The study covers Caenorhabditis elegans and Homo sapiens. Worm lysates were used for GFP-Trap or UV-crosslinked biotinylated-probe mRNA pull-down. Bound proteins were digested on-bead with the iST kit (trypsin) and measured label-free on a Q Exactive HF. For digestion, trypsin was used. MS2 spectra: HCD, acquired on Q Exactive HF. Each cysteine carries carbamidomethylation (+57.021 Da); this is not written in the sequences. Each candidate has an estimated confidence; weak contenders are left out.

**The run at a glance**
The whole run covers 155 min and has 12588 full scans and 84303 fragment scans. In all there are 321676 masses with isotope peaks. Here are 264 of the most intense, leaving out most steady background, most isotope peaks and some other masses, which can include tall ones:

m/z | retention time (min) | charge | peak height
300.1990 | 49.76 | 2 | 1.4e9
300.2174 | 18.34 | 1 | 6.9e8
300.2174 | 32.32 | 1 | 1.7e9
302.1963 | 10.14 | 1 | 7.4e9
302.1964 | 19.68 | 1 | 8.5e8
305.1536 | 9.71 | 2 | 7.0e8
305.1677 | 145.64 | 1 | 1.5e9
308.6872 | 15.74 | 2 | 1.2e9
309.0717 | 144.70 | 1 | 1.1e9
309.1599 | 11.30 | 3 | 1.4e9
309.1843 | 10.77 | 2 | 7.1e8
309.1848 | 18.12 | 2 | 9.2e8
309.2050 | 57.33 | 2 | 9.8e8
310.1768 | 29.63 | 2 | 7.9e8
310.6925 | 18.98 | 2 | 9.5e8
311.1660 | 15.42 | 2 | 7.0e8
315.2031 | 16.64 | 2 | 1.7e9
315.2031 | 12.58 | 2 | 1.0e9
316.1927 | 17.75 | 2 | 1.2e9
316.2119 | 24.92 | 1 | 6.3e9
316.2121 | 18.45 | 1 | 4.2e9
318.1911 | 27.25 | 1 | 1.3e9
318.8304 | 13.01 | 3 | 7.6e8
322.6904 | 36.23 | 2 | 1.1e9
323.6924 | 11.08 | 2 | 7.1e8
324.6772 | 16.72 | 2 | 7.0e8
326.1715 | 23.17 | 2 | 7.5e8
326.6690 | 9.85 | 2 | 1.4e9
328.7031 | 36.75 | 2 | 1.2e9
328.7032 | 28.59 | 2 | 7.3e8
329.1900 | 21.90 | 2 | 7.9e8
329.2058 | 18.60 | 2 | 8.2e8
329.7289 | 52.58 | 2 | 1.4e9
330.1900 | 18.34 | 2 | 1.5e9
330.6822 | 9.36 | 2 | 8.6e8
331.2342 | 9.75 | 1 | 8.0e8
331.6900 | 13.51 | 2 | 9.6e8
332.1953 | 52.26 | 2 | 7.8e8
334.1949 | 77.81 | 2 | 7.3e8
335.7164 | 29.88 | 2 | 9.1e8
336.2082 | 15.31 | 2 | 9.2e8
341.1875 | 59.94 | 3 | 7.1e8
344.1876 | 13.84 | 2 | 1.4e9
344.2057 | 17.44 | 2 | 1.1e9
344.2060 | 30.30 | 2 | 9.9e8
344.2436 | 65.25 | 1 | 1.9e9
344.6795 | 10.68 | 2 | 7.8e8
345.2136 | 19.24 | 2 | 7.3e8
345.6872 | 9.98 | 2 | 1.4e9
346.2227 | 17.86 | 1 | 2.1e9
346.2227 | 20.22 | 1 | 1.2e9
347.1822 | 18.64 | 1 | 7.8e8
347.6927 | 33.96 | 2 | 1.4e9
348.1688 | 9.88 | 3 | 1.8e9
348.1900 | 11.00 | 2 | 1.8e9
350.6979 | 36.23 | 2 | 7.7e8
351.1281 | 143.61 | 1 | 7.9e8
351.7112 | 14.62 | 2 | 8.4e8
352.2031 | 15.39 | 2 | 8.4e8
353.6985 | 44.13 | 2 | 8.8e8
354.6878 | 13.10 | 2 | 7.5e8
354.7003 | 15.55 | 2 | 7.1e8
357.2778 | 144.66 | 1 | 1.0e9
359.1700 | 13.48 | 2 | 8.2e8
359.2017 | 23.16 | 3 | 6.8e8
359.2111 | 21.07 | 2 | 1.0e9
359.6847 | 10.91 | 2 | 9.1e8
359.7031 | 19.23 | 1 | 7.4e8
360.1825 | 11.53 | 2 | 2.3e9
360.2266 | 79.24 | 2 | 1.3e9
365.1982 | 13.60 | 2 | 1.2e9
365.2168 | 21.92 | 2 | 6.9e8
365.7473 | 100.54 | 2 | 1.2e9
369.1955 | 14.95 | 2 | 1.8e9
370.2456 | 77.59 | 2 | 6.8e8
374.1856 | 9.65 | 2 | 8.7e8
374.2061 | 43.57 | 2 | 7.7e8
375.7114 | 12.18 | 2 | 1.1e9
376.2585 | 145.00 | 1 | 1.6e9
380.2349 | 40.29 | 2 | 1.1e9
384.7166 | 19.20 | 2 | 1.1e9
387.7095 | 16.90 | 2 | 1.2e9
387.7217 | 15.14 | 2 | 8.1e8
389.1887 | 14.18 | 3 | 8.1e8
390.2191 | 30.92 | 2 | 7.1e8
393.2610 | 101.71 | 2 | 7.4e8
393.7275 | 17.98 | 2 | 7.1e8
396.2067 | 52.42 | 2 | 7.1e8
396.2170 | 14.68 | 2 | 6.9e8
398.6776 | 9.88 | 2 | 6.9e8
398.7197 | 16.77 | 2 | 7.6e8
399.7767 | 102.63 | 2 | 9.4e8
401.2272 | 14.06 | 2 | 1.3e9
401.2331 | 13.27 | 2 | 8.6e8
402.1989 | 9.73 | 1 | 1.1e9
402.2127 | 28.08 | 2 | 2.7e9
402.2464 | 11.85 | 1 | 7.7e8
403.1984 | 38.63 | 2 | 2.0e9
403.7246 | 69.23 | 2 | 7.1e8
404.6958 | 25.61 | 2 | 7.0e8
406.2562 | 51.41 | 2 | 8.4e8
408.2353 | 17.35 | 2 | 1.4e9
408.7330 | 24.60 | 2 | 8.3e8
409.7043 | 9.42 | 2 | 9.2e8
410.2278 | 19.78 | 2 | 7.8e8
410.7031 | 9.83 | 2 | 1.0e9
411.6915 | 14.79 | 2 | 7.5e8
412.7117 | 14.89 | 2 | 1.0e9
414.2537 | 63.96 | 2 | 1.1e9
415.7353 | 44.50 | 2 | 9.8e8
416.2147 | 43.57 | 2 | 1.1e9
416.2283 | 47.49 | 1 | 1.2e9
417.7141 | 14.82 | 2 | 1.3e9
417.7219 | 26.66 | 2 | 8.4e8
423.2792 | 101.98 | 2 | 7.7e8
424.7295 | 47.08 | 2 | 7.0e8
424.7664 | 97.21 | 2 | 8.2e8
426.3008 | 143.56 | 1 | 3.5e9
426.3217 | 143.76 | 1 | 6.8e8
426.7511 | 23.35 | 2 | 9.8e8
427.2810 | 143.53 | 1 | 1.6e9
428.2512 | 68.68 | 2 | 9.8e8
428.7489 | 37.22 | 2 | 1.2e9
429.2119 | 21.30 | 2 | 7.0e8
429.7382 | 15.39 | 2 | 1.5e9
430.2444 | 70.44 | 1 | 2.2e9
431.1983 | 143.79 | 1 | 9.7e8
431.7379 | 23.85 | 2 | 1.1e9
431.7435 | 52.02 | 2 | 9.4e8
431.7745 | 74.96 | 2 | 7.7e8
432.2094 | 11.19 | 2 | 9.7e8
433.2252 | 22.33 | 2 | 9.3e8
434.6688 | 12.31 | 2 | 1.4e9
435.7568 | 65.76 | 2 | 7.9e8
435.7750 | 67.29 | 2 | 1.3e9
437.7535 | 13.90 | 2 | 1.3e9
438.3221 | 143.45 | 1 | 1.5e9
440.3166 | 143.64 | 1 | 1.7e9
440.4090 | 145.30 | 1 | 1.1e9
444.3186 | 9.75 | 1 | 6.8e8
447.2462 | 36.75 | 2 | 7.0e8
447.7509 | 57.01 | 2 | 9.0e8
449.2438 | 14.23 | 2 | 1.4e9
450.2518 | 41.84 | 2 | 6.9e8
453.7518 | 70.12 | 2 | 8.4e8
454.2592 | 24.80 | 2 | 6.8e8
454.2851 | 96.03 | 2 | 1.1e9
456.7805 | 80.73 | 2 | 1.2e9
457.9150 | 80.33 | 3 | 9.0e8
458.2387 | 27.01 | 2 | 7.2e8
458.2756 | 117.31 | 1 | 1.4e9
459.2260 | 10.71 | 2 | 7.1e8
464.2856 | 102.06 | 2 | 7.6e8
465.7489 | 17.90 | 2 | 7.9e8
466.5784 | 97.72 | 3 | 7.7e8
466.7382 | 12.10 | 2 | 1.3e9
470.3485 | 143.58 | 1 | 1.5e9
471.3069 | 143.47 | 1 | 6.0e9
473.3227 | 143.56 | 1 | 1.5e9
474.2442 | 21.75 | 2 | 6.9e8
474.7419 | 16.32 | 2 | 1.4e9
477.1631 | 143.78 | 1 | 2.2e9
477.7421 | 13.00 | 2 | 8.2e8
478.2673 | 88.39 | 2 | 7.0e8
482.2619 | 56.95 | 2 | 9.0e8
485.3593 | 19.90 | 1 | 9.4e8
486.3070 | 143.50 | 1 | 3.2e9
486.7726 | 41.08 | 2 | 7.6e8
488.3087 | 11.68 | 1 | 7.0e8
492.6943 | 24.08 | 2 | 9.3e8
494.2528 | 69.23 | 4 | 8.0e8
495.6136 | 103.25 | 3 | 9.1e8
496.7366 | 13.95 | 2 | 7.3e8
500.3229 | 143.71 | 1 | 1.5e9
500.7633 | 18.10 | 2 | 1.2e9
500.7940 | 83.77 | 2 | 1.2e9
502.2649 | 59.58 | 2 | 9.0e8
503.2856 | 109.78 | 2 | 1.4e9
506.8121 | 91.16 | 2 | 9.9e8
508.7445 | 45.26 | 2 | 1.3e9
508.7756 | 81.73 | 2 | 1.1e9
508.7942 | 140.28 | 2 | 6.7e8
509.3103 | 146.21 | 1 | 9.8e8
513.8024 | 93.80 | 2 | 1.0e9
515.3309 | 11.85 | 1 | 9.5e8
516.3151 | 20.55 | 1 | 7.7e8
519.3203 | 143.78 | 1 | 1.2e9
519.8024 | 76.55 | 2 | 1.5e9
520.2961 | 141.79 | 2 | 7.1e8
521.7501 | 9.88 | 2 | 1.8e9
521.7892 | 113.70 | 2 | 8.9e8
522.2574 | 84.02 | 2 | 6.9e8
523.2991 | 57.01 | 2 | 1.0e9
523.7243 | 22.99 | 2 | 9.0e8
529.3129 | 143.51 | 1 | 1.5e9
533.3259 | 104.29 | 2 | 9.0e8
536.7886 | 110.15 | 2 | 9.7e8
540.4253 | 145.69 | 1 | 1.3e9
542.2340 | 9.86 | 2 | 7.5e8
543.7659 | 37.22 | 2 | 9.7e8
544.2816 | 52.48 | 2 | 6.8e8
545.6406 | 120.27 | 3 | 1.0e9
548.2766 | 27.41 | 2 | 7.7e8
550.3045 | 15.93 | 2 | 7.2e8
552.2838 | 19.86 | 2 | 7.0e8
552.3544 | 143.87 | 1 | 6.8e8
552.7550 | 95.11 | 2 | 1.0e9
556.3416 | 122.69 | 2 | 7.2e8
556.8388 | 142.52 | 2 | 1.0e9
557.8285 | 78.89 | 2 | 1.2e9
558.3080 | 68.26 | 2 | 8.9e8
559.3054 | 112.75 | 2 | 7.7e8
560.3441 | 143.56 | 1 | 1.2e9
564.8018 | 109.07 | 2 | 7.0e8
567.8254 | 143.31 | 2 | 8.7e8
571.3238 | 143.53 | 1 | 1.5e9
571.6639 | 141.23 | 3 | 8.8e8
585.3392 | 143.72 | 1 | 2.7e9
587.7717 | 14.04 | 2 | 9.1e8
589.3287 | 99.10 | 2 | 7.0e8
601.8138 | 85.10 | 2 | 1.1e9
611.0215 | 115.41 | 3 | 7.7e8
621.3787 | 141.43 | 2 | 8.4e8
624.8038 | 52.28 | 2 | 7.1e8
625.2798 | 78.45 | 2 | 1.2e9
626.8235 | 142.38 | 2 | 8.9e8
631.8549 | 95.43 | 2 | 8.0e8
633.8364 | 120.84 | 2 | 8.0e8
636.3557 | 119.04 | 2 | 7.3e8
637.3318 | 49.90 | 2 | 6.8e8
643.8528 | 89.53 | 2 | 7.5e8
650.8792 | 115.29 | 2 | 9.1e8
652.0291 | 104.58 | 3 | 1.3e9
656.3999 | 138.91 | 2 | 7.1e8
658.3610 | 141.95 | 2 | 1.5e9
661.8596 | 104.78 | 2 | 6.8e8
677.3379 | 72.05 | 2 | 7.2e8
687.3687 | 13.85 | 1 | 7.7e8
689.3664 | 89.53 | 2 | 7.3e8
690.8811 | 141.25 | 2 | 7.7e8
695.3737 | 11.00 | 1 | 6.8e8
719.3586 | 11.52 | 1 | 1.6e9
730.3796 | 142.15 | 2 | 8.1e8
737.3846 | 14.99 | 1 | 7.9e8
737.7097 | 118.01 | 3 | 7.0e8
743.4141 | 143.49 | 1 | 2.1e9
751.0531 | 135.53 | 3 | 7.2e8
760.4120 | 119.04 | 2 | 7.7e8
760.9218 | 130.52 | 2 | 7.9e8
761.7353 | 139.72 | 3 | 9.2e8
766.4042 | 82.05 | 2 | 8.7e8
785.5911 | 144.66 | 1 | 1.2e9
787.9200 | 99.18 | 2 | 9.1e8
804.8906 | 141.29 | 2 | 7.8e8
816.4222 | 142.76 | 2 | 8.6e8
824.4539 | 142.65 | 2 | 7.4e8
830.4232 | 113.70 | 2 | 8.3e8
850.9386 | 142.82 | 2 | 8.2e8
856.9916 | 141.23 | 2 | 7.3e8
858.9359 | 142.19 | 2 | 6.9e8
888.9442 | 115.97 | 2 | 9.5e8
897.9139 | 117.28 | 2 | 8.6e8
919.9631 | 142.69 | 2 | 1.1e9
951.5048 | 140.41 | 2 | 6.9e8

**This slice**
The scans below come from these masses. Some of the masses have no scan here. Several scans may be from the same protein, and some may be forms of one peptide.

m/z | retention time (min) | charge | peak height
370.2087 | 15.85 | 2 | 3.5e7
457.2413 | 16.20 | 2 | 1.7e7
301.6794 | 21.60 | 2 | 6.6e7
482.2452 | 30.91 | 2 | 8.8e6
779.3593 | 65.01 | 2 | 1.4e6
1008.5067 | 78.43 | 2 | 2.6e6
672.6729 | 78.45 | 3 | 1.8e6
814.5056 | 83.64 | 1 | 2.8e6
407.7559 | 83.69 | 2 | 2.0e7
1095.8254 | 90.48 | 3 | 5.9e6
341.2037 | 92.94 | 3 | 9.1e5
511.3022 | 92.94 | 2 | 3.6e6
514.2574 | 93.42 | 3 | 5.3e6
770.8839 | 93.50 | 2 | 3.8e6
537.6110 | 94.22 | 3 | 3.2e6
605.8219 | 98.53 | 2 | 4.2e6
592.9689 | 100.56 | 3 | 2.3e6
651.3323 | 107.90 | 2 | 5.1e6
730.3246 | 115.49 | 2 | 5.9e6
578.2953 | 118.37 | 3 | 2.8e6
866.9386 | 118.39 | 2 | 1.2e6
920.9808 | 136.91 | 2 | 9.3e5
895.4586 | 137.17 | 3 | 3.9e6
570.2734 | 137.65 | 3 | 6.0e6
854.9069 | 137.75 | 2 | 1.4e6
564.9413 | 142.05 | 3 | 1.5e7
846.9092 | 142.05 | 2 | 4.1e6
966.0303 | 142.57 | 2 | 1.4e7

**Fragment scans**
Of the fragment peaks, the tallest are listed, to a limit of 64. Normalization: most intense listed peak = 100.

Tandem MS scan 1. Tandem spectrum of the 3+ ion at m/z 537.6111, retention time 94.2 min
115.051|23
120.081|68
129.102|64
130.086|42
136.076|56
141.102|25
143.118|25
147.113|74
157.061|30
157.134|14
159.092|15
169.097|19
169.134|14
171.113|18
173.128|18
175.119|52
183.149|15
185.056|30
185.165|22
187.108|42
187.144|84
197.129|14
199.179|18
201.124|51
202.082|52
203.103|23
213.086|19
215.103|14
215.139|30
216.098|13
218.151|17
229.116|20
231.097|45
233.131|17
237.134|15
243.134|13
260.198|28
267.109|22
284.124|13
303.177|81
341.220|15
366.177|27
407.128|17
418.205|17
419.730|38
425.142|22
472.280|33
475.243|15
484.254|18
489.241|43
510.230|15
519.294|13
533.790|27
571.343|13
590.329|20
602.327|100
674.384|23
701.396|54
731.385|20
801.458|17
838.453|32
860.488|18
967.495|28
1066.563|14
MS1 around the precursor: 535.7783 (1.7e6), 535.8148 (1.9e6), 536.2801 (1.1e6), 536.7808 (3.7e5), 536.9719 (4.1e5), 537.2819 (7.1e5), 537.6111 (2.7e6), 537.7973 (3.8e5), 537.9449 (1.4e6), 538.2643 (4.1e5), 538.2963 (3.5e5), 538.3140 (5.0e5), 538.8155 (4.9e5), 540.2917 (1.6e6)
Peak labels: y1+ (175.119) | b2-NH3+ (185.056) | b2+ (202.082) | y3+ (303.177) | internal VEH (366.177) | y4+ (418.205) | y8++ (419.730) | y9-H2O++ (475.243) | y9++ (484.254) | y5+ (489.241) | y10++ (533.790) | y11++ (590.329) | y6+ (602.327) | y7+ (701.396) | y8+ (838.453) | y9+ (967.495) | y10+ (1066.563)
Best candidate: SNTEIVEHVLADGAR - 0.99
Source protein: Armadillo repeat-containing protein 4 (CELE_Y57A10A.27, Q9U210)

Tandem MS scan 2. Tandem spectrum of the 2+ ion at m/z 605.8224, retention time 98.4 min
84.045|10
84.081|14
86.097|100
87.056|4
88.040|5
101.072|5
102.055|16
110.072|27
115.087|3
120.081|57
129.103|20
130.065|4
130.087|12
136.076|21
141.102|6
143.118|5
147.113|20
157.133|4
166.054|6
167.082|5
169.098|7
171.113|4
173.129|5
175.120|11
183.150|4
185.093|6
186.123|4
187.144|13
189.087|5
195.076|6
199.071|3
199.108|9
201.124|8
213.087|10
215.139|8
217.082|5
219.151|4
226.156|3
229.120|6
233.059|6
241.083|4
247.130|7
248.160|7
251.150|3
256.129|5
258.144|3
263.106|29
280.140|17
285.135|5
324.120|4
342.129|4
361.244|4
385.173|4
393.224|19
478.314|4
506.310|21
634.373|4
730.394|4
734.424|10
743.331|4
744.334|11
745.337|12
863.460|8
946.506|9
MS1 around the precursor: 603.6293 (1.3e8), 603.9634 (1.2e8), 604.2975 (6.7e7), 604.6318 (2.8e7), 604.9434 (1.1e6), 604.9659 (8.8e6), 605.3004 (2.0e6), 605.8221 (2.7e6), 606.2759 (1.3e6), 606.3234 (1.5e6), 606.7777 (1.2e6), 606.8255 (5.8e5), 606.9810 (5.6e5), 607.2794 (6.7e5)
Peak labels: imm. E-H2O (84.045) | imm. L/I (86.097) | imm. D (88.040) | imm. E (102.055) | imm. H (110.072) | a2+ (115.087) | y2-H2O+ (229.120) | y2+ (247.130) | b3+ (280.140) | b4+ (393.224) | a5+ (478.314) | b5+ (506.310) | b7+ (734.424) | b8+ (863.460) | b9-H2O+ (946.506)
Best candidate: AAHLLVEETLD - 0.99
Source protein: Mitochondrial sorting homolog (mspn-1, P54815)

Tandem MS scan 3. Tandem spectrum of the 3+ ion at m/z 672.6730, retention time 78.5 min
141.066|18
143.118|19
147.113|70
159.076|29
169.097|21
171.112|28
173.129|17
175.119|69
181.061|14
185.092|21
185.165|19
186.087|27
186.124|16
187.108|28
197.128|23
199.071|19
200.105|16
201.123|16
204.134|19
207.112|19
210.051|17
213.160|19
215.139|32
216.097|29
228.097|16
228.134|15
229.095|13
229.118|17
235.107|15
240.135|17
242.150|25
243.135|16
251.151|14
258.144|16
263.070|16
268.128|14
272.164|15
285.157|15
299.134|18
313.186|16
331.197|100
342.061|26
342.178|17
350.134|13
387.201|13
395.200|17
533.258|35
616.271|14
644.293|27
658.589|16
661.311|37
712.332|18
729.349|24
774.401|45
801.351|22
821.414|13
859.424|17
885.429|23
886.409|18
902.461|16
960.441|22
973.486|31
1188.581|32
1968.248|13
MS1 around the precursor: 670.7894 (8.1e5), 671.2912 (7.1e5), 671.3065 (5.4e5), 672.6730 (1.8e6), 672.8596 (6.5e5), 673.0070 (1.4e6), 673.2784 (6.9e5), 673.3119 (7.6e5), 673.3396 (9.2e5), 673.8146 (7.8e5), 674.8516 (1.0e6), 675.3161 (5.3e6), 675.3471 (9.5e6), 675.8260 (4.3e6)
Peak labels: b2-H2O+ (141.066) | y1+ (147.113) | b2+ (159.076) | b3-H2O+ (228.097) | b4-H2O+ (299.134) | y3-H2O+ (313.186) | y3+ (331.197) | internal NNI (342.178) | y5+ (533.258) | b7+ (616.271) | y6-NH3+ (644.293) | y6+ (661.311) | b8-NH3+ (712.332) | b8+ (729.349) | y7+ (774.401) | y8-NH3+ (885.429) | y8+ (902.461) | y9+ (973.486) | y11+ (1188.581)
Best candidate: ASSAANNIVSQAQLQSDPSK - 0.99
Source protein: Fatty Acid CoA Synthetase family (acs-11, Q20264)

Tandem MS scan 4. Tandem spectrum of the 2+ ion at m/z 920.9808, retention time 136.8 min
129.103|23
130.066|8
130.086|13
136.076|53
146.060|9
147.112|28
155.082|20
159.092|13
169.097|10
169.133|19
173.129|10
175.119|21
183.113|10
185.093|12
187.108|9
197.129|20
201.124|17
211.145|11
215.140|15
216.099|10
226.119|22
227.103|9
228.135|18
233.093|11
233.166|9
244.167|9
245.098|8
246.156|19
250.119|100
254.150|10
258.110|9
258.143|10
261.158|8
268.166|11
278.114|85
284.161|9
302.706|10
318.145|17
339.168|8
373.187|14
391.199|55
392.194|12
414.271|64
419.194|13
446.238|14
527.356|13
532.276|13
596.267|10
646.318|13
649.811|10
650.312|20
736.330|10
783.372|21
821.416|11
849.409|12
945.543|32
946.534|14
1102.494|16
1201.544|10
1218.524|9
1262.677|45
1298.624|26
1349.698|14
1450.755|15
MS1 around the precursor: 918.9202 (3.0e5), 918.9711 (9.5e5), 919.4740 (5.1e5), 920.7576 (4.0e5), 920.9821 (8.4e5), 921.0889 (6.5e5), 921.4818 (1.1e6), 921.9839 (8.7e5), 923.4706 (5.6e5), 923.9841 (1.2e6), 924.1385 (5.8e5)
Peak labels: y1-H2O+ (129.103) | y1-NH3+ (130.086) | imm. Y (136.076) | y1+ (147.112) | internal PG (155.082) | internal SP (185.093) | internal IT-H2O (197.129) | internal LP (211.145) | internal IT (215.140) | a2+ (250.119) | internal LPG (268.166) | b2+ (278.114) | internal PGY (318.145) | b3-H2O+ (373.187) | b3+ (391.199) | y4+ (414.271) | internal YPSA (419.194) | y5+ (527.356) | internal PSAYL (532.276) | y9+ (945.543) | y12+ (1262.677) | y13+ (1349.698) | y14+ (1450.755)
Best candidate: NYITSPGYPSAYLPGIK - 0.99
Source protein: Cubilin homolog (cubn-1, Q20911)

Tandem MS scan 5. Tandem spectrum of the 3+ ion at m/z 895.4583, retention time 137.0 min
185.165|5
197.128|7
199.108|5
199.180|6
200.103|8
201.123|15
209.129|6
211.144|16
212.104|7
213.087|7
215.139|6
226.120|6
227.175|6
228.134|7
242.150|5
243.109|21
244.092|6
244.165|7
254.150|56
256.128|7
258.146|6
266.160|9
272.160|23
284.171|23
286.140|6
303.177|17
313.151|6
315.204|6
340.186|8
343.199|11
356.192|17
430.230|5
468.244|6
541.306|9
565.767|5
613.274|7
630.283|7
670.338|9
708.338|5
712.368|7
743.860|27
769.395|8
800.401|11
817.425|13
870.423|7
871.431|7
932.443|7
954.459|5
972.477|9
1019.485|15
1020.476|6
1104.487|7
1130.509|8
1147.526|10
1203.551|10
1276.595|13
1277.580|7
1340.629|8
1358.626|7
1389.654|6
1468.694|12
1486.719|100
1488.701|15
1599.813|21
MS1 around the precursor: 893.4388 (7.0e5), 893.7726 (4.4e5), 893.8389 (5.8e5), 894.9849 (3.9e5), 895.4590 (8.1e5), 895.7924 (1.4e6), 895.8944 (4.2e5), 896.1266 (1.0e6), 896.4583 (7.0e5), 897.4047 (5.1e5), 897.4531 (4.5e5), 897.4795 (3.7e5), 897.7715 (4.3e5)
Peak labels: internal LL-CO (199.180) | internal TV (201.123) | internal LP (211.144) | internal LL (227.175) | internal QL (242.150) | internal NQ (243.109) | a3+ (244.165) | b3-H2O+ (254.150) | internal VAS (258.146) | y2-H2O+ (266.160) | b3+ (272.160) | y2+ (284.171) | a4+ (315.204) | internal PLE (340.186) | b4+ (343.199) | internal NQL (356.192) | b5+ (430.230) | internal PLEQ (468.244) | y5+ (541.306) | y10-NH3++ (565.767) | y11-NH3++ (630.283) | b9-H2O+ (712.368) | y13++ (743.860) | y14++ (800.401) | y7+ (817.425) | y8+ (932.443) | b11-H2O+ (954.459) | b11+ (972.477) | y9+ (1019.485) | y10-NH3+ (1130.509) | y10+ (1147.526) | y11+ (1276.595) | y12+ (1389.654) | y13-H2O+ (1468.694) | y13+ (1486.719) | y14+ (1599.813)
Best candidate: ATVASGGSVNQLLPLEQSDFESAVHK - 0.99
Source protein: Mitochondrial sorting homolog (mspn-1, P54815)

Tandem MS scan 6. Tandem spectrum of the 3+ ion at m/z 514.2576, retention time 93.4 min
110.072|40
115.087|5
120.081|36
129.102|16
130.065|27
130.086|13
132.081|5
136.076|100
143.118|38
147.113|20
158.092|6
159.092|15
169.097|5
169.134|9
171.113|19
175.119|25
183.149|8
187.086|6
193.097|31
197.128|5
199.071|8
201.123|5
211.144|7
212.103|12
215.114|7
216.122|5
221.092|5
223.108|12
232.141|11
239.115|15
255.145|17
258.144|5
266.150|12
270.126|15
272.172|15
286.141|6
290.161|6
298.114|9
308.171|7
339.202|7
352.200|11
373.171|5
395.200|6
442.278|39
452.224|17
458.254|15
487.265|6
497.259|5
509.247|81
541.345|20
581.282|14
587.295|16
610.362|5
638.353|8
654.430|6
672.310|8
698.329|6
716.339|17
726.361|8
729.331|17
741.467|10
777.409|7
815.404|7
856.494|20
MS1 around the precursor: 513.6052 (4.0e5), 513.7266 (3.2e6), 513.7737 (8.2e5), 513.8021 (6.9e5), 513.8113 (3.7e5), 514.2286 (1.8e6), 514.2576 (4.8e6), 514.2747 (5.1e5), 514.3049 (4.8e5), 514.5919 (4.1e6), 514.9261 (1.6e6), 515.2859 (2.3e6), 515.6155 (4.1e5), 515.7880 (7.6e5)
Peak labels: imm. H (110.072) | imm. Y (136.076) | y1-NH3+ (158.092) | imm. W (159.092) | y1+ (175.119) | b2+ (239.115) | y2-NH3+ (255.145) | y2+ (272.172) | b3+ (352.200) | y3+ (458.254) | b4-H2O+ (497.259) | y4+ (587.295) | y5-H2O+ (698.329) | y5+ (716.339) | b6+ (726.361) | y6+ (815.404)
Best candidate: HTIYPNVEEWPR - 0.99
Source protein: DNA-directed RNA polymerase RpoA/D/Rpb3-type domain-containing protein (rpb-3, Q93338)
Further peaks fit a co-eluting peptide: AVDSLVPIGR/2 at m/z 513.80, with b2+ (171.113) | y2+ (232.141) | b3+ (286.141) | b4+ (373.171) | y4+ (442.278) | y5+ (541.345) | y6+ (654.430) | y7+ (741.467) | y8+ (856.494)

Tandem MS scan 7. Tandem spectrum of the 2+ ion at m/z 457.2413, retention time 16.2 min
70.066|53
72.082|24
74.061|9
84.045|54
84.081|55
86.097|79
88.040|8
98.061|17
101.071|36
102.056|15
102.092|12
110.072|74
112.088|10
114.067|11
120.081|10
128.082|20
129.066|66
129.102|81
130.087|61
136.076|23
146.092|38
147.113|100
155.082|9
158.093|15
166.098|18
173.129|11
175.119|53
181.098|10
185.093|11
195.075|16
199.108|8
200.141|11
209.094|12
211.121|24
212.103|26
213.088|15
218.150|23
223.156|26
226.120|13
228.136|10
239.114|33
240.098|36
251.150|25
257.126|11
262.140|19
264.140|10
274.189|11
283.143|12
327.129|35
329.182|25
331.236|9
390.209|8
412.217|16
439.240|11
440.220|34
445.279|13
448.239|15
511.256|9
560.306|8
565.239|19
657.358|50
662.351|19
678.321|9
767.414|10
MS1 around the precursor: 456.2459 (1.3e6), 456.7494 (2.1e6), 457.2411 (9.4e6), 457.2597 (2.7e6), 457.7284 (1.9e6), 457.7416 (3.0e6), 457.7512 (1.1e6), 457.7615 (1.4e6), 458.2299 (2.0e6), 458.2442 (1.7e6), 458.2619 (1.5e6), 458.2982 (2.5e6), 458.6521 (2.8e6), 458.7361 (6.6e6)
Peak labels: imm. P (70.066) | imm. Q-NH3 (84.045) | imm. K-NH3 (84.081) | imm. L/I (86.097) | imm. D (88.040) | a1+ (101.071) | y1-H2O+ (129.102) | y1-NH3+ (130.087) | y1+ (147.113) | y2-H2O+ (200.141) | y2+ (218.150) | b2-H2O+ (239.114) | b2-NH3+ (240.098) | b2+ (257.126) | internal PDN (327.129) | y6++ (329.182) | y3+ (331.236) | y4+ (445.279) | precursor-H2O++ (448.239) | internal PDNLA (511.256) | y5+ (560.306) | b5-H2O+ (565.239) | y6+ (657.358) | b6-H2O+ (678.321) | y7-H2O+ (767.414)
Best candidate: QQPDNLAK - 0.99
Source protein: Malic enzyme (men-1, Q9U296)

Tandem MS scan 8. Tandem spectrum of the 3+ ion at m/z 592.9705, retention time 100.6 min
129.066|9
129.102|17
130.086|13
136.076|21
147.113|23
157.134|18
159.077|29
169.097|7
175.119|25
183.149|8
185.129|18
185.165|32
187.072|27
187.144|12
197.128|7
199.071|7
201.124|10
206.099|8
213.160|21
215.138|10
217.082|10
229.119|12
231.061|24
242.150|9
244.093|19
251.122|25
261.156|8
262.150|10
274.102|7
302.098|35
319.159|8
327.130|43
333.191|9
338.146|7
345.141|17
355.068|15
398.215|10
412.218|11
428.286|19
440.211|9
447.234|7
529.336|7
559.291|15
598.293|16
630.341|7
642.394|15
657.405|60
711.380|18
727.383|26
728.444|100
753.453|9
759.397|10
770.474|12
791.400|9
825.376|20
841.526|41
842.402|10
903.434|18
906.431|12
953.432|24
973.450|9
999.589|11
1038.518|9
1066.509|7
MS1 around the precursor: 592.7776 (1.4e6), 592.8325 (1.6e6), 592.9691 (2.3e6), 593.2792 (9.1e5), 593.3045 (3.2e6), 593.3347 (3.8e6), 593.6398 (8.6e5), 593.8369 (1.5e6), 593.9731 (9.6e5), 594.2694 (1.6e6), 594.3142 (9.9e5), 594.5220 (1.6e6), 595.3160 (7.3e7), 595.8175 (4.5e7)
Peak labels: y1-H2O+ (129.102) | y1-NH3+ (130.086) | y1+ (147.113) | y2+ (261.156) | y3+ (398.215) | y5+ (598.293) | y6+ (711.380) | b7+ (825.376) | b8+ (953.432) | a9+ (1038.518) | b9+ (1066.509)
Best candidate: (-17.03)-QEIDRAEQLLAEHNK - 0.90
Source protein: Secreted protein (CELE_T12D8.5, O45783)
Further peaks fit a co-eluting peptide: DAGTIAGLNVVR/2 at m/z 593.33, with y1+ (175.119) | b2+ (187.072) | b3+ (244.093) | b4+ (345.141) | y6+ (657.405) | y7+ (728.444) | y8+ (841.526) | y10+ (999.589)

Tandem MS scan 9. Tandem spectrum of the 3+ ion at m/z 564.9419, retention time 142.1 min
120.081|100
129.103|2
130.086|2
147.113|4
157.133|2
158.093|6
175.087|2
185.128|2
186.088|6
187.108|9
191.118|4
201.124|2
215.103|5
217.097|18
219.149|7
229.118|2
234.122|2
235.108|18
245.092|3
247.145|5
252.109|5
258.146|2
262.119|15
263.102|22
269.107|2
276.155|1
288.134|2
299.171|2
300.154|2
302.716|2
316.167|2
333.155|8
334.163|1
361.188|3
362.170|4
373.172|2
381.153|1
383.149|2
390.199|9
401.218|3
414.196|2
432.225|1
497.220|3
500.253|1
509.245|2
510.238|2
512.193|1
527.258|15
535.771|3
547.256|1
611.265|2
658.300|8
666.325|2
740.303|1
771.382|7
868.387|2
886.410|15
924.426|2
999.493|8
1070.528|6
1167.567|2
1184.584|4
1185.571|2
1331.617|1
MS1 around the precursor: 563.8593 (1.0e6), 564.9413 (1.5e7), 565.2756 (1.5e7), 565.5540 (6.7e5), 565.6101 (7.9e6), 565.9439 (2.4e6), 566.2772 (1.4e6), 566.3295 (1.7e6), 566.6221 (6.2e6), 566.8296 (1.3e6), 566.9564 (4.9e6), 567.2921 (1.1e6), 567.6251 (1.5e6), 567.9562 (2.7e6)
Peak labels: imm. F (120.081) | y1-H2O+ (129.103) | y1-NH3+ (130.086) | y1+ (147.113) | internal AL-CO (157.133) | internal NA-CO (158.093) | internal AL (185.128) | internal NA (186.088) | internal DV-CO (187.108) | internal LD-CO (201.124) | internal DV (215.103) | internal VF-CO (219.149) | internal LD (229.118) | internal FN-CO (234.122) | a2+ (235.108) | b2-H2O+ (245.092) | internal VF (247.145) | internal HN (252.109) | y2-H2O+ (258.146) | internal FN (262.119) | b2+ (263.102) | internal MH (269.107) | y2+ (276.155) | internal NAL (299.171) | internal ALD (300.154) | internal FNA (333.155) | internal VFN (361.188) | b3+ (362.170) | y3-NH3+ (373.172) | internal HNE (381.153) | internal MHN (383.149) | y3+ (390.199) | internal NALD (414.196) | internal VFNA (432.225) | internal DLMH (497.220) | y8++ (500.253) | b4+ (509.245) | y4-NH3+ (510.238) | internal MHNE (512.193) | y4+ (527.258) | y9++ (535.771) | y5+ (658.300) | y11++ (666.325) | y6+ (771.382) | y7-H2O+ (868.387) | y7+ (886.410) | y8+ (999.493) | y9+ (1070.528) | y10+ (1184.584)
Best candidate: FDVFNALDLMHNEK - 0.99
Source protein: Probable glycylpeptide N-tetradecanoyltransferase (nmt-1, P46548)

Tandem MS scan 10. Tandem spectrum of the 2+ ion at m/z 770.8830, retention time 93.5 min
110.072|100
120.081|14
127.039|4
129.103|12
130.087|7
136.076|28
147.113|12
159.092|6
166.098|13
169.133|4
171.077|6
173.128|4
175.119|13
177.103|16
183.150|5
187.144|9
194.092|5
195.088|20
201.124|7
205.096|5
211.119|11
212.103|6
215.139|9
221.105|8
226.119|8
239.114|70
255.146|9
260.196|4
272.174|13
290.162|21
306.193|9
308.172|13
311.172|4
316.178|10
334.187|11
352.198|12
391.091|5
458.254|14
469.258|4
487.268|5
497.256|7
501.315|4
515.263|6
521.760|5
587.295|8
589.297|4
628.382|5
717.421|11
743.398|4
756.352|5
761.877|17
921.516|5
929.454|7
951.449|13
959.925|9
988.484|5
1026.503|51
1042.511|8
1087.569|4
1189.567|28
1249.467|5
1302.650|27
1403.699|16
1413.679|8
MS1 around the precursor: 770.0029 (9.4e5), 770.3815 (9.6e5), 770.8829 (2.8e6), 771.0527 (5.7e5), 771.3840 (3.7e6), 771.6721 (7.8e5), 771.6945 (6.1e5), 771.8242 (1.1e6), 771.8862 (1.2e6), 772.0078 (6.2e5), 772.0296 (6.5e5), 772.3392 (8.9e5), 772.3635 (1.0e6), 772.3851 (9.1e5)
Same neutral mass as scan 6, at another charge and at about the same time. Recurring here: scan 6's b2+, b3+, y1+, y2+, y3+ and y4+.
Peak labels: imm. H (110.072) | imm. Y (136.076) | imm. W (159.092) | y1+ (175.119) | internal TI-CO (187.144) | a2+ (211.119) | internal PN (212.103) | internal TI (215.139) | b2-H2O+ (221.105) | b2+ (239.114) | y2-NH3+ (255.146) | y2+ (272.174) | internal PNV (311.172) | b3-H2O+ (334.187) | b3+ (352.198) | y3+ (458.254) | a4+ (487.268) | b4-H2O+ (497.256) | b4+ (515.263) | y4+ (587.295) | precursor-H2O++ (761.877) | y7+ (929.454) | y8+ (1026.503) | y9+ (1189.567) | y10+ (1302.650) | y11+ (1403.699)
Best candidate: HTIYPNVEEWPR - 0.99
Source protein: DNA-directed RNA polymerase RpoA/D/Rpb3-type domain-containing protein (rpb-3, Q93338)

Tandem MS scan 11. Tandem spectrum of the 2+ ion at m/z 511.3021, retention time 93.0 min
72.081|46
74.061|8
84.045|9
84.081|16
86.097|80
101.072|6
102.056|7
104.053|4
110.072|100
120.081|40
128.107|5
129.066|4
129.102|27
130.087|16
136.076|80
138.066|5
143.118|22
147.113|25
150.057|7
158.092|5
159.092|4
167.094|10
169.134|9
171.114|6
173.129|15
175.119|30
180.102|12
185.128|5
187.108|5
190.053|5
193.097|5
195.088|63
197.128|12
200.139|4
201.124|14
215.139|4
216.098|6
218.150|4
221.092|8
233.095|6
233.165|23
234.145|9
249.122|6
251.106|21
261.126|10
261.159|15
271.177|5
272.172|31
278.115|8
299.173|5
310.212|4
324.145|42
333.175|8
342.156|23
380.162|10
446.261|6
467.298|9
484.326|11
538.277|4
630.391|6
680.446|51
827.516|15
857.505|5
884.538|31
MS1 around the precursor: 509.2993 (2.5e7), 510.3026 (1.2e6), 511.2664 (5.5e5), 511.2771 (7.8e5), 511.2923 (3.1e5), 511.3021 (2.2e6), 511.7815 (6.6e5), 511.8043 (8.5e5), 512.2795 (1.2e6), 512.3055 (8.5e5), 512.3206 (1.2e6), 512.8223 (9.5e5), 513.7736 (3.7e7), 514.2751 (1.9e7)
Peak labels: imm. V (72.081) | imm. L/I (86.097) | imm. H (110.072) | imm. F (120.081) | y1-NH3+ (158.092) | a2+ (167.094) | internal PV-CO (169.134) | y1+ (175.119) | b2+ (195.088) | internal PV (197.128) | y2-NH3+ (271.177) | internal PVL (310.212) | b3-H2O+ (324.145) | b3+ (342.156) | y4-NH3+ (467.298) | y4+ (484.326) | b5+ (538.277) | y6+ (680.446) | y7+ (827.516) | y8+ (884.538)
Best candidate: HGFPVPVLR - 0.99
Source protein: Malic enzyme (men-1, Q9U296)

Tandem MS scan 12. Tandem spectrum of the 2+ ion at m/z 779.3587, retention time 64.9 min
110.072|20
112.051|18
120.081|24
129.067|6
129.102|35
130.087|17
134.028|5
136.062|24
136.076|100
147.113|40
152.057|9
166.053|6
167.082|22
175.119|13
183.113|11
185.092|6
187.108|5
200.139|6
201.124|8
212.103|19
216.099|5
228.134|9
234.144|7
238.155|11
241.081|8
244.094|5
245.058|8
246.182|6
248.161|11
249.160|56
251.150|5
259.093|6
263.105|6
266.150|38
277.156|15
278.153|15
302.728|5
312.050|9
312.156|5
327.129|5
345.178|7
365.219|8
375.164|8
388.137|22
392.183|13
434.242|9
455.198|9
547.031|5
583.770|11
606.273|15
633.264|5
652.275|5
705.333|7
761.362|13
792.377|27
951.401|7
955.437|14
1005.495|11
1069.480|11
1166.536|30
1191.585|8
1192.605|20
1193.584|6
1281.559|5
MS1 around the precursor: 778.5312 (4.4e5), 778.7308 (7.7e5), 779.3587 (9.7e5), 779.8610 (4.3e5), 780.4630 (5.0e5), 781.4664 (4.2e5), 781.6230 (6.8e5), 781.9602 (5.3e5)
Peak labels: y1-H2O+ (129.102) | y1-NH3+ (130.087) | imm. Y (136.076) | y1+ (147.113) | internal SV (187.108) | internal PN (212.103) | internal NE-CO (216.099) | y2+ (234.144) | internal EE-H2O (241.081) | internal NE (244.094) | a2+ (249.160) | internal EE (259.093) | b2+ (277.156) | internal DPN (327.129) | y3-H2O+ (345.178) | internal PNY (375.164) | b3+ (392.183) | y10++ (583.770) | y5+ (606.273) | y7+ (792.377) | y8+ (955.437) | y9+ (1069.480) | y10+ (1166.536) | y11+ (1281.559)
Best candidate: YLDPNYSVNEESK - 0.99
Source protein: Mitochondrial sorting homolog (mspn-1, P54815)

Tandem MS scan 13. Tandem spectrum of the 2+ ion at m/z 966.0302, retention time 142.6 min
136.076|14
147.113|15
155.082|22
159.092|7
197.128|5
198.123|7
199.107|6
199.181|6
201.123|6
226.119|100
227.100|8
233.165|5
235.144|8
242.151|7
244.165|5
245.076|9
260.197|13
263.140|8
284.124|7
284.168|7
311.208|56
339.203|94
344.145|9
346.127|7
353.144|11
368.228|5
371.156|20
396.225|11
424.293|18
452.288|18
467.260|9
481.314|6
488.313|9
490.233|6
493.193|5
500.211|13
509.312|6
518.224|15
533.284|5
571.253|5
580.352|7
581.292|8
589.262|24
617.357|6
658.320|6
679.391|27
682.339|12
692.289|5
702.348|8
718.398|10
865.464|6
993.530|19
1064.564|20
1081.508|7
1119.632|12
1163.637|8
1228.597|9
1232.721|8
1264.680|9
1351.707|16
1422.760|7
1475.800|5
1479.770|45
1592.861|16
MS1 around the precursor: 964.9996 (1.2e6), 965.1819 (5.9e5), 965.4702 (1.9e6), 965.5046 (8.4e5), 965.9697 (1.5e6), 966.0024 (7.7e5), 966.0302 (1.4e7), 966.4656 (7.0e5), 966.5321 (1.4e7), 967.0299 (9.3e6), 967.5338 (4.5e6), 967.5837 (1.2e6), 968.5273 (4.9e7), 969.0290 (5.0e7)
Peak labels: y1+ (147.113) | b2+ (155.082) | a3+ (198.123) | internal TV (201.123) | b3+ (226.119) | internal GAL (242.151) | internal ED (245.076) | y2+ (260.197) | a4+ (311.208) | b4+ (339.203) | internal TED (346.127) | a5+ (424.293) | b5+ (452.288) | a6+ (481.314) | y4+ (488.313) | internal FTED (493.193) | b6+ (509.312) | b7+ (580.352) | y5+ (617.357) | y6+ (718.398) | y7+ (865.464) | y9+ (993.530) | y10+ (1064.564) | y11+ (1163.637) | y12+ (1264.680) | y13+ (1351.707) | y14+ (1422.760) | y15+ (1479.770) | y16+ (1592.861)
Best candidate: PGALIGASTVAGAFTEDIIK - 0.99
Source protein: Malic enzyme (men-1, Q9U296)

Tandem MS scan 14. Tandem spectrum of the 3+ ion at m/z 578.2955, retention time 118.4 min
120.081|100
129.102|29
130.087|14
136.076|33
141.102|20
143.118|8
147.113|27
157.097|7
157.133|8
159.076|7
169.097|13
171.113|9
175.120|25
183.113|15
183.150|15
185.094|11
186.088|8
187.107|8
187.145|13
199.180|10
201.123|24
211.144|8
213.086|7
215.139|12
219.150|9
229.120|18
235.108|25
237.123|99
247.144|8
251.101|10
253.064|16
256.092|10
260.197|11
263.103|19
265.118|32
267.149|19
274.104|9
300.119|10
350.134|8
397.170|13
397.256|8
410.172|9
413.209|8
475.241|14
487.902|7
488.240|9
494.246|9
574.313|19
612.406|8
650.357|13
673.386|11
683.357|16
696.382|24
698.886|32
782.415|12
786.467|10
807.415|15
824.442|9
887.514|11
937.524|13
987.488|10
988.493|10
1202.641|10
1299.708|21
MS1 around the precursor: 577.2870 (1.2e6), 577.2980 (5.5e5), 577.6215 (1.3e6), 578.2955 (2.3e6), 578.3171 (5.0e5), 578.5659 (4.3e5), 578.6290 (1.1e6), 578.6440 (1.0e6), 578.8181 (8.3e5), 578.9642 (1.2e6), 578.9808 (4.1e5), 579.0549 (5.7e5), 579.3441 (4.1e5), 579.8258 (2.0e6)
Peak labels: imm. F (120.081) | y1-H2O+ (129.102) | y1-NH3+ (130.087) | y1+ (147.113) | a2+ (201.123) | b2+ (229.120) | internal DSA-H2O (256.092) | y2+ (260.197) | internal DSA (274.104) | internal FDS (350.134) | y3+ (397.256) | internal DFF (410.172) | y6+ (696.382) | y7-NH3+ (807.415) | y7+ (824.442) | y8+ (937.524)
Best candidate: IDFFDSALQGNQHLK - 0.99
Source protein: Cubilin homolog (cubn-1, Q20911)
Further peaks fit a co-eluting peptide: TYAPPSDLTLVVHYR/3 at m/z 577.98, with y1+ (175.120) | b2+ (265.118) | y3+ (475.241) | y4+ (574.313) | y6+ (786.467) | y7+ (887.514) | y11+ (1299.708)

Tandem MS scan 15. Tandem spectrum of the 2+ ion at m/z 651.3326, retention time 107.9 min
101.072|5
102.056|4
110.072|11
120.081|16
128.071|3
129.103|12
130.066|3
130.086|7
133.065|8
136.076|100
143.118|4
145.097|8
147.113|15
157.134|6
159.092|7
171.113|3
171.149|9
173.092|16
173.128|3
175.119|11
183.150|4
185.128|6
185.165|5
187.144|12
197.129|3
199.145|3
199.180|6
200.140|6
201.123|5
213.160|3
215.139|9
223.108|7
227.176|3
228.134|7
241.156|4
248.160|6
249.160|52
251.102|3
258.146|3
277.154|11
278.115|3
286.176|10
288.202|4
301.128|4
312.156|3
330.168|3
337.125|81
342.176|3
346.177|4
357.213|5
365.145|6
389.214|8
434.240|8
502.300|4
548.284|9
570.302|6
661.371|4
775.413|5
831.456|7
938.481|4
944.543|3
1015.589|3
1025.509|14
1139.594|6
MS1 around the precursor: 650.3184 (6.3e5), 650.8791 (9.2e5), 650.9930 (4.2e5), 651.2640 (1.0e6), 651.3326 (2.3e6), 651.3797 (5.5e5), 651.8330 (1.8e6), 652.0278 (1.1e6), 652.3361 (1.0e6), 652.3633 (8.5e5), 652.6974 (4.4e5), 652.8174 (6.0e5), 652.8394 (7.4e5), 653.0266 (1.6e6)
Peak labels: y1-H2O+ (129.103) | y1-NH3+ (130.086) | imm. Y (136.076) | y1+ (147.113) | imm. W (159.092) | y2+ (248.160) | a2+ (249.160) | b2+ (277.154) | internal NIN (342.176) | b3-H2O+ (346.177) | internal SYN (365.145) | y3+ (434.240) | y4+ (548.284) | y5+ (661.371) | y6+ (775.413) | y7+ (938.481) | y8+ (1025.509)
Best candidate: YLSYNINWTK - 0.99
Source protein: LIN-24 (Twenty-four) Like (lntl-1, H2KYP1)

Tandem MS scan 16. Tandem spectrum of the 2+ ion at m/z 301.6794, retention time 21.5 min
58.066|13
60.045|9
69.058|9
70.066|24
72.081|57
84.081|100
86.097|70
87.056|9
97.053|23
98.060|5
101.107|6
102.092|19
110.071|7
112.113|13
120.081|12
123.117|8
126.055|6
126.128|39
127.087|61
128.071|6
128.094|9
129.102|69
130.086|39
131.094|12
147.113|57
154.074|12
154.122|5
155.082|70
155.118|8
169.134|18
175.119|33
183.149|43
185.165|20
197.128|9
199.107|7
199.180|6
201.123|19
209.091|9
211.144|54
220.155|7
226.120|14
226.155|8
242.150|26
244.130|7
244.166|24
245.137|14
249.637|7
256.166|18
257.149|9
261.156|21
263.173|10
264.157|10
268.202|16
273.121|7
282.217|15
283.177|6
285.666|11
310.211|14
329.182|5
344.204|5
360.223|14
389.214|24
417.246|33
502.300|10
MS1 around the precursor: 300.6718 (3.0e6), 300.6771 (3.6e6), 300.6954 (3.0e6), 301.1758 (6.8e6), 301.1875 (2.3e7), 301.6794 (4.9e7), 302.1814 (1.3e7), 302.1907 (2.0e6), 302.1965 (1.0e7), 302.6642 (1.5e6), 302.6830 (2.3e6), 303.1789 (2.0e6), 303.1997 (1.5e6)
Peak labels: nothing assigned
Best candidate: not identified

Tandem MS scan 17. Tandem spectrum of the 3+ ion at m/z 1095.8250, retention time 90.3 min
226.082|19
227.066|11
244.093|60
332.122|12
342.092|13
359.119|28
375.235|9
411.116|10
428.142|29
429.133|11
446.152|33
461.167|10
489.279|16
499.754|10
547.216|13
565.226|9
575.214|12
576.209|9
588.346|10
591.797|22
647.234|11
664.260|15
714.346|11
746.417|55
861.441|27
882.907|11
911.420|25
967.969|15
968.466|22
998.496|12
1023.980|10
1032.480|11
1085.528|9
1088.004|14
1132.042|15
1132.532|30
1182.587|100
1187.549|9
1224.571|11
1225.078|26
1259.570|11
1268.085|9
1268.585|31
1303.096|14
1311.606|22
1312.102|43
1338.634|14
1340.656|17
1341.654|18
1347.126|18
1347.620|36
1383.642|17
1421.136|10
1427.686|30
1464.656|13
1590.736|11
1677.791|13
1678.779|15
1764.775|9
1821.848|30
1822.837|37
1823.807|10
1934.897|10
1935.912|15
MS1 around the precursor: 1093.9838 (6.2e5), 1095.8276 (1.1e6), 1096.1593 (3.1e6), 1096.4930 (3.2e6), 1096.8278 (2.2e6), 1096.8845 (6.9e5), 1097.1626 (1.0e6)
Peak labels: b2-H2O+ (226.082) | b2-NH3+ (227.066) | b2+ (244.093) | b3-NH3+ (342.092) | b3+ (359.119) | y3+ (375.235) | b4-H2O+ (428.142) | b4+ (446.152) | y4+ (489.279) | y9++ (499.754) | b5-H2O+ (575.214) | y5+ (588.346) | y11++ (591.797) | b6-NH3+ (647.234) | b6+ (664.260) | y14++ (714.346) | y7+ (746.417) | y8+ (861.441) | y17++ (882.907) | y18++ (911.420) | y19++ (967.969) | y19++ isotope (968.466) | y9+ (998.496) | y20-NH3++ (1023.980) | y20++ (1032.480) | y10+ (1085.528) | y21-NH3++ (1088.004) | y22++ (1132.042) | y11+ (1182.587) | y23-NH3++ (1187.549) | y24++ (1224.571) | y24++ isotope (1225.078) | y25-NH3++ (1259.570) | y25++ (1268.085) | y26-NH3++ (1303.096) | y26++ (1311.606) | y26++ isotope (1312.102) | y13+ (1340.656) | y13+ isotope (1341.654) | y27++ (1347.126) | y27++ isotope (1347.620) | y14+ (1427.686) | y15+ (1590.736) | y16+ (1677.791) | y18+ (1821.848) | y18+ isotope (1822.837)
Best candidate: NEDSFASSGQAQELGSSYSGTPSHDGTVNSLR - 0.99
Source protein: Major sperm protein (vpr-1, O44782)

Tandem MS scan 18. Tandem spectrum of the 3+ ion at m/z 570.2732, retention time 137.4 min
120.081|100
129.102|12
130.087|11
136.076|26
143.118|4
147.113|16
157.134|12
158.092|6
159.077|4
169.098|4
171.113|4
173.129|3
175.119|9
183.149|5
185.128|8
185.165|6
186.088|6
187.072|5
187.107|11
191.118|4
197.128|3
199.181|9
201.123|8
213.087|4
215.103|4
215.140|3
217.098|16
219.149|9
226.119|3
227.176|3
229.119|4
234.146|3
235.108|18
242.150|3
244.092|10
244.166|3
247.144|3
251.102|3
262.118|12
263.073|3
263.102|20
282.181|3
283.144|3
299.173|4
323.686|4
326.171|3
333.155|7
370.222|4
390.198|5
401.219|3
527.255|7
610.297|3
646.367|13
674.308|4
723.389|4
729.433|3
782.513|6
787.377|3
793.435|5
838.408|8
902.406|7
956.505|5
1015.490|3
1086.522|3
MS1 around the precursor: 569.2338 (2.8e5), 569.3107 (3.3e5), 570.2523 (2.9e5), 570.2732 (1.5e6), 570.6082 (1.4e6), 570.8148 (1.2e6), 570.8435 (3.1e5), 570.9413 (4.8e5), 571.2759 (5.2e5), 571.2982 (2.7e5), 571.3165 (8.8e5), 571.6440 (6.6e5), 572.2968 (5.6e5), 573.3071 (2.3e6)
Compared with scan 9, the neutral mass is about 15.99 Da heavier. Shared peaks include that scan's b2+, y1+, y3+ and y4+. Moved by the same mass: scan 9's y6+ to 787.377, y7+ to 902.406, y8+ to 1015.490, y9+ to 1086.522.
Peak labels: imm. F (120.081) | y1-H2O+ (129.102) | y1-NH3+ (130.087) | y1+ (147.113) | a2+ (235.108) | b2+ (263.102) | internal NAL (299.173) | internal FNA (333.155) | y3+ (390.198) | y4+ (527.255) | y5-CH4SO+ (610.297) | y6+ (787.377) | y7-CH4SO+ (838.408) | y7+ (902.406) | y8+ (1015.490) | y9+ (1086.522)
Best candidate: FDVFNALDLM(+15.99)HNEK - 0.99
Source protein: Probable glycylpeptide N-tetradecanoyltransferase (nmt-1, P46548)

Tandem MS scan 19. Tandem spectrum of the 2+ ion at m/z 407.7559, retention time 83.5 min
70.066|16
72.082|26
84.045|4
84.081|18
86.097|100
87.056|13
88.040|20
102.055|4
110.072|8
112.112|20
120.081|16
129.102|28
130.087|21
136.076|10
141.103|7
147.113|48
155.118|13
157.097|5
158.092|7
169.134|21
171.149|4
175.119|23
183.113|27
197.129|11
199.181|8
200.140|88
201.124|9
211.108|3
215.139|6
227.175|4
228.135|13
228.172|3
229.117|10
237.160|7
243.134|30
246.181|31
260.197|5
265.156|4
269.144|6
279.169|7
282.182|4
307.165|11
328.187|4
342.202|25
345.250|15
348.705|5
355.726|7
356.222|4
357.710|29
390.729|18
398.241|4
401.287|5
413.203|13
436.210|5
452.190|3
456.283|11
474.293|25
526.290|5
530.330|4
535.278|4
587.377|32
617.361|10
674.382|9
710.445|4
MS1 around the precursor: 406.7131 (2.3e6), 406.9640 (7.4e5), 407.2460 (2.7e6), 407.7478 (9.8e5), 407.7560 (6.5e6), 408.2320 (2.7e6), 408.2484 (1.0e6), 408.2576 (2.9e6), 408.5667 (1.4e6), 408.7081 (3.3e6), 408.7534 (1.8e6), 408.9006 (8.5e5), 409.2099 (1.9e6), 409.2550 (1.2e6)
Peak labels: imm. V (72.082) | imm. E-H2O (84.045) | imm. K-NH3 (84.081) | imm. L/I (86.097) | a1+ (87.056) | imm. E (102.055) | y1-H2O+ (129.102) | y1-NH3+ (130.087) | y1+ (147.113) | internal LL-CO (199.181) | a2+ (200.140) | internal EV-CO (201.124) | b2-NH3+ (211.108) | internal LE-CO (215.139) | internal LL (227.175) | b2+ (228.135) | y2-H2O+ (228.172) | internal EV (229.117) | internal LE (243.134) | y2+ (246.181) | internal EVV (328.187) | internal LEV (342.202) | y3+ (345.250) | y4-H2O+ (456.283) | y4+ (474.293) | y5+ (587.377)
Best candidate: NLLEVVK - 0.99
Source protein: Malic enzyme (men-1, Q9U296)

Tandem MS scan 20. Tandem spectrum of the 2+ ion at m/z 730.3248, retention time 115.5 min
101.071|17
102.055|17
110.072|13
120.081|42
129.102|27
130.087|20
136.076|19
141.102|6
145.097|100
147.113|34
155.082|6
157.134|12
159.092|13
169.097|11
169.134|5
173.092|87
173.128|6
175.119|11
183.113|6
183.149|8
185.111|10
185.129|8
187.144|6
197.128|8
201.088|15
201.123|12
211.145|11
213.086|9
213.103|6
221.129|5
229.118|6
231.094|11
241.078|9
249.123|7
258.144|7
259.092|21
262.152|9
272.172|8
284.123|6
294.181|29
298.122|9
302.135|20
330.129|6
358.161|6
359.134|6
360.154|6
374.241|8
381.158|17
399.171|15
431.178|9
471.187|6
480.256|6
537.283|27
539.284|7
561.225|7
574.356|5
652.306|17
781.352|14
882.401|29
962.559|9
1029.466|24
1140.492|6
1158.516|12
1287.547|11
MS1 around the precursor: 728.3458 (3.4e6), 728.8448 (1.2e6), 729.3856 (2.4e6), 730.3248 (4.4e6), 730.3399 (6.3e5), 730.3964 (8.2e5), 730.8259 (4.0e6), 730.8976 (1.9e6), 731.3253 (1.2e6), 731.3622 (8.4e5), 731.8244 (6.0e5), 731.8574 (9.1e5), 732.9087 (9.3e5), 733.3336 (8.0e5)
Peak labels: imm. E (102.055) | imm. F (120.081) | y1-H2O+ (129.102) | y1-NH3+ (130.087) | a2+ (145.097) | y1+ (147.113) | b2-H2O+ (155.082) | imm. W (159.092) | b2+ (173.092) | internal AE (201.088) | internal FT-CO (221.129) | internal FT (249.123) | internal EE (259.092) | b3-H2O+ (284.123) | y2+ (294.181) | b3+ (302.135) | internal AEE (330.129) | internal DGW (359.134) | b4+ (431.178) | y3+ (480.256) | y4+ (537.283) | y5+ (652.306) | y6+ (781.352) | y7+ (882.401) | y8+ (1029.466) | y9-H2O+ (1140.492) | y9+ (1158.516) | y10+ (1287.547)
Best candidate: TAEEFTEDGWFK - 0.99
Source protein: Fatty Acid CoA Synthetase family (acs-11, Q20264)

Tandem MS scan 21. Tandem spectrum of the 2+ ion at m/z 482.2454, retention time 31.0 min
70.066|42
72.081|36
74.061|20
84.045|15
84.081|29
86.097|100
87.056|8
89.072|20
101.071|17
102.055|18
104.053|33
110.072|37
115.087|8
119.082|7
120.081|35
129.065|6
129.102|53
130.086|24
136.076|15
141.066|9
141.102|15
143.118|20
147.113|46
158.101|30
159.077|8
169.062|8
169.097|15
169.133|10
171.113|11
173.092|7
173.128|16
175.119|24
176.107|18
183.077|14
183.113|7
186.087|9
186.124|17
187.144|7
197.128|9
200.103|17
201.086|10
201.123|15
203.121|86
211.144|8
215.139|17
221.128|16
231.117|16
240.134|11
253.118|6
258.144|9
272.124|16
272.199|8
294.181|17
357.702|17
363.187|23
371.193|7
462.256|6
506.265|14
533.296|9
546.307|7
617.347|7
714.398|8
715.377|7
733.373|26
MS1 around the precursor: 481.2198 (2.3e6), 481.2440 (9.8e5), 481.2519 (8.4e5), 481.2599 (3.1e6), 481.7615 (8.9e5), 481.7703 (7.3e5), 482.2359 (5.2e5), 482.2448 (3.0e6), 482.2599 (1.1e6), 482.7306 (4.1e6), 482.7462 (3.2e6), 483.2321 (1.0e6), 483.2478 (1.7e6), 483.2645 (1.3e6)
Peak labels: imm. V (72.081) | imm. E-H2O (84.045) | imm. K-NH3 (84.081) | imm. E (102.055) | imm. M (104.053) | y1-H2O+ (129.102) | y1-NH3+ (130.086) | y1+ (147.113) | a2+ (203.121) | b2+ (231.117) | y2-H2O+ (258.144) | internal AEA (272.124) | y3+ (363.187) | internal VAEA (371.193) | y4+ (462.256) | y5+ (533.296) | y7+ (733.373)
Best candidate: MVAEAVSEK - 0.99
Source protein: Malic enzyme (men-1, Q9U296)

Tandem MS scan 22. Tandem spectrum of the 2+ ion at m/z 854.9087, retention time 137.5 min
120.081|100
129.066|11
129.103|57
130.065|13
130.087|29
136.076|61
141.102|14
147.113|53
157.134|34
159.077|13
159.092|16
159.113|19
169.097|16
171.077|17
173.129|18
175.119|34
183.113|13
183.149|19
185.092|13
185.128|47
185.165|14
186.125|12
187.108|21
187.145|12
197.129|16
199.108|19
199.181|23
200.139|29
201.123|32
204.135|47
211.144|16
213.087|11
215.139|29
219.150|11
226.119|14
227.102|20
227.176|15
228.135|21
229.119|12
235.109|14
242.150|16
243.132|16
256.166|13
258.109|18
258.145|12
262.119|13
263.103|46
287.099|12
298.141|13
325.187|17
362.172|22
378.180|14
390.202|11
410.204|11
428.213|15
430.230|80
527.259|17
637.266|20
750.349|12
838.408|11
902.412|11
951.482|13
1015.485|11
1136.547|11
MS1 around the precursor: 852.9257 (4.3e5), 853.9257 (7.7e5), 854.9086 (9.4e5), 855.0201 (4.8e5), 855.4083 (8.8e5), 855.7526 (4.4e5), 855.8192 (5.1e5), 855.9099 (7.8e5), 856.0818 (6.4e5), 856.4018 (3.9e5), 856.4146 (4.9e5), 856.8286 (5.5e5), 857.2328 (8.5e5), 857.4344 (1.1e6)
The same neutral mass as scan 18, in a different charge state and at about the same time. The peaks in common include that scan's b2+, y1+, y3+, y4+, y7+ and y8+.
Peak labels: imm. F (120.081) | y1-H2O+ (129.103) | y1-NH3+ (130.087) | y1+ (147.113) | a2+ (235.109) | y2-H2O+ (258.145) | b2+ (263.103) | b3+ (362.172) | y3+ (390.202) | y4+ (527.259) | y7-CH4SO+ (838.408) | y7+ (902.412) | y8+ (1015.485)
Best candidate: FDVFNALDLM(+15.99)HNEK - 0.99
Source protein: Probable glycylpeptide N-tetradecanoyltransferase (nmt-1, P46548)

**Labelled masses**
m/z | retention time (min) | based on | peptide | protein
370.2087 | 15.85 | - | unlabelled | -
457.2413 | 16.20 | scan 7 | QQPDNLAK | men-1
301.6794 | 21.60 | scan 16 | unlabelled | -
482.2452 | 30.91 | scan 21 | MVAEAVSEK | men-1
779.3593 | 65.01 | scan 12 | YLDPNYSVNEESK | mspn-1
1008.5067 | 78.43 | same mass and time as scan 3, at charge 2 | ASSAANNIVSQAQLQSDPSK | acs-11
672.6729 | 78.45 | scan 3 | ASSAANNIVSQAQLQSDPSK | acs-11
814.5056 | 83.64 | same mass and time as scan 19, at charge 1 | NLLEVVK | men-1
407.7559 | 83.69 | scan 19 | NLLEVVK | men-1
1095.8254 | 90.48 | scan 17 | NEDSFASSGQAQELGSSYSGTPSHDGTVNSLR | vpr-1
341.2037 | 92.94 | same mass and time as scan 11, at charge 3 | HGFPVPVLR | men-1
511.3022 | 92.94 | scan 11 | HGFPVPVLR | men-1
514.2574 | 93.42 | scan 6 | HTIYPNVEEWPR | rpb-3
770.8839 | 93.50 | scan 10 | HTIYPNVEEWPR | rpb-3
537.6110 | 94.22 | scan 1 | SNTEIVEHVLADGAR | Armadillo repeat-containing protein 4 (Q9U210)
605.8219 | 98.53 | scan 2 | AAHLLVEETLD | mspn-1
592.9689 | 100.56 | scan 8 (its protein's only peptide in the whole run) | (-17.03)-QEIDRAEQLLAEHNK | Secreted protein (O45783) (rests on one peptide)
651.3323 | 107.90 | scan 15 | YLSYNINWTK | lntl-1
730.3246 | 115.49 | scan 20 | TAEEFTEDGWFK | acs-11
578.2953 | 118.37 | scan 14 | IDFFDSALQGNQHLK | cubn-1
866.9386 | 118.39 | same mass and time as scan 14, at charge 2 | IDFFDSALQGNQHLK | cubn-1
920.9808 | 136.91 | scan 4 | NYITSPGYPSAYLPGIK | cubn-1
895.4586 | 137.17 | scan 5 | ATVASGGSVNQLLPLEQSDFESAVHK | mspn-1
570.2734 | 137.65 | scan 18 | FDVFNALDLM(+15.99)HNEK | nmt-1
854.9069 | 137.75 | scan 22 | FDVFNALDLM(+15.99)HNEK | nmt-1
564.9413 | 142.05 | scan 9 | FDVFNALDLMHNEK | nmt-1
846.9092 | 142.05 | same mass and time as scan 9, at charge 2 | FDVFNALDLMHNEK | nmt-1
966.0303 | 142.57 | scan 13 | PGALIGASTVAGAFTEDIIK | men-1

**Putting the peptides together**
- Scans 2, 5 and 12: 3 peptides of Mitochondrial sorting homolog (mspn-1, P54815). These scans cover residues 31-43, 303-328 and 332-342 of its 342 residues.
- Scans 3 and 20: 2 peptides of Fatty Acid CoA Synthetase family (acs-11, Q20264). These scans cover residues 18-37 and 367-378 of its 505 residues.
- Scans 4 and 14: 2 peptides of Cubilin homolog (cubn-1, Q20911). These scans cover residues 1369-1383 and 1703-1719 of its 4047 residues.
- Scans 7, 11, 13, 19 and 21: 5 peptides of Malic enzyme (men-1, Q9U296). These scans cover residues 100-107, 402-408, 412-431, 522-530 and 605-613 of its 620 residues.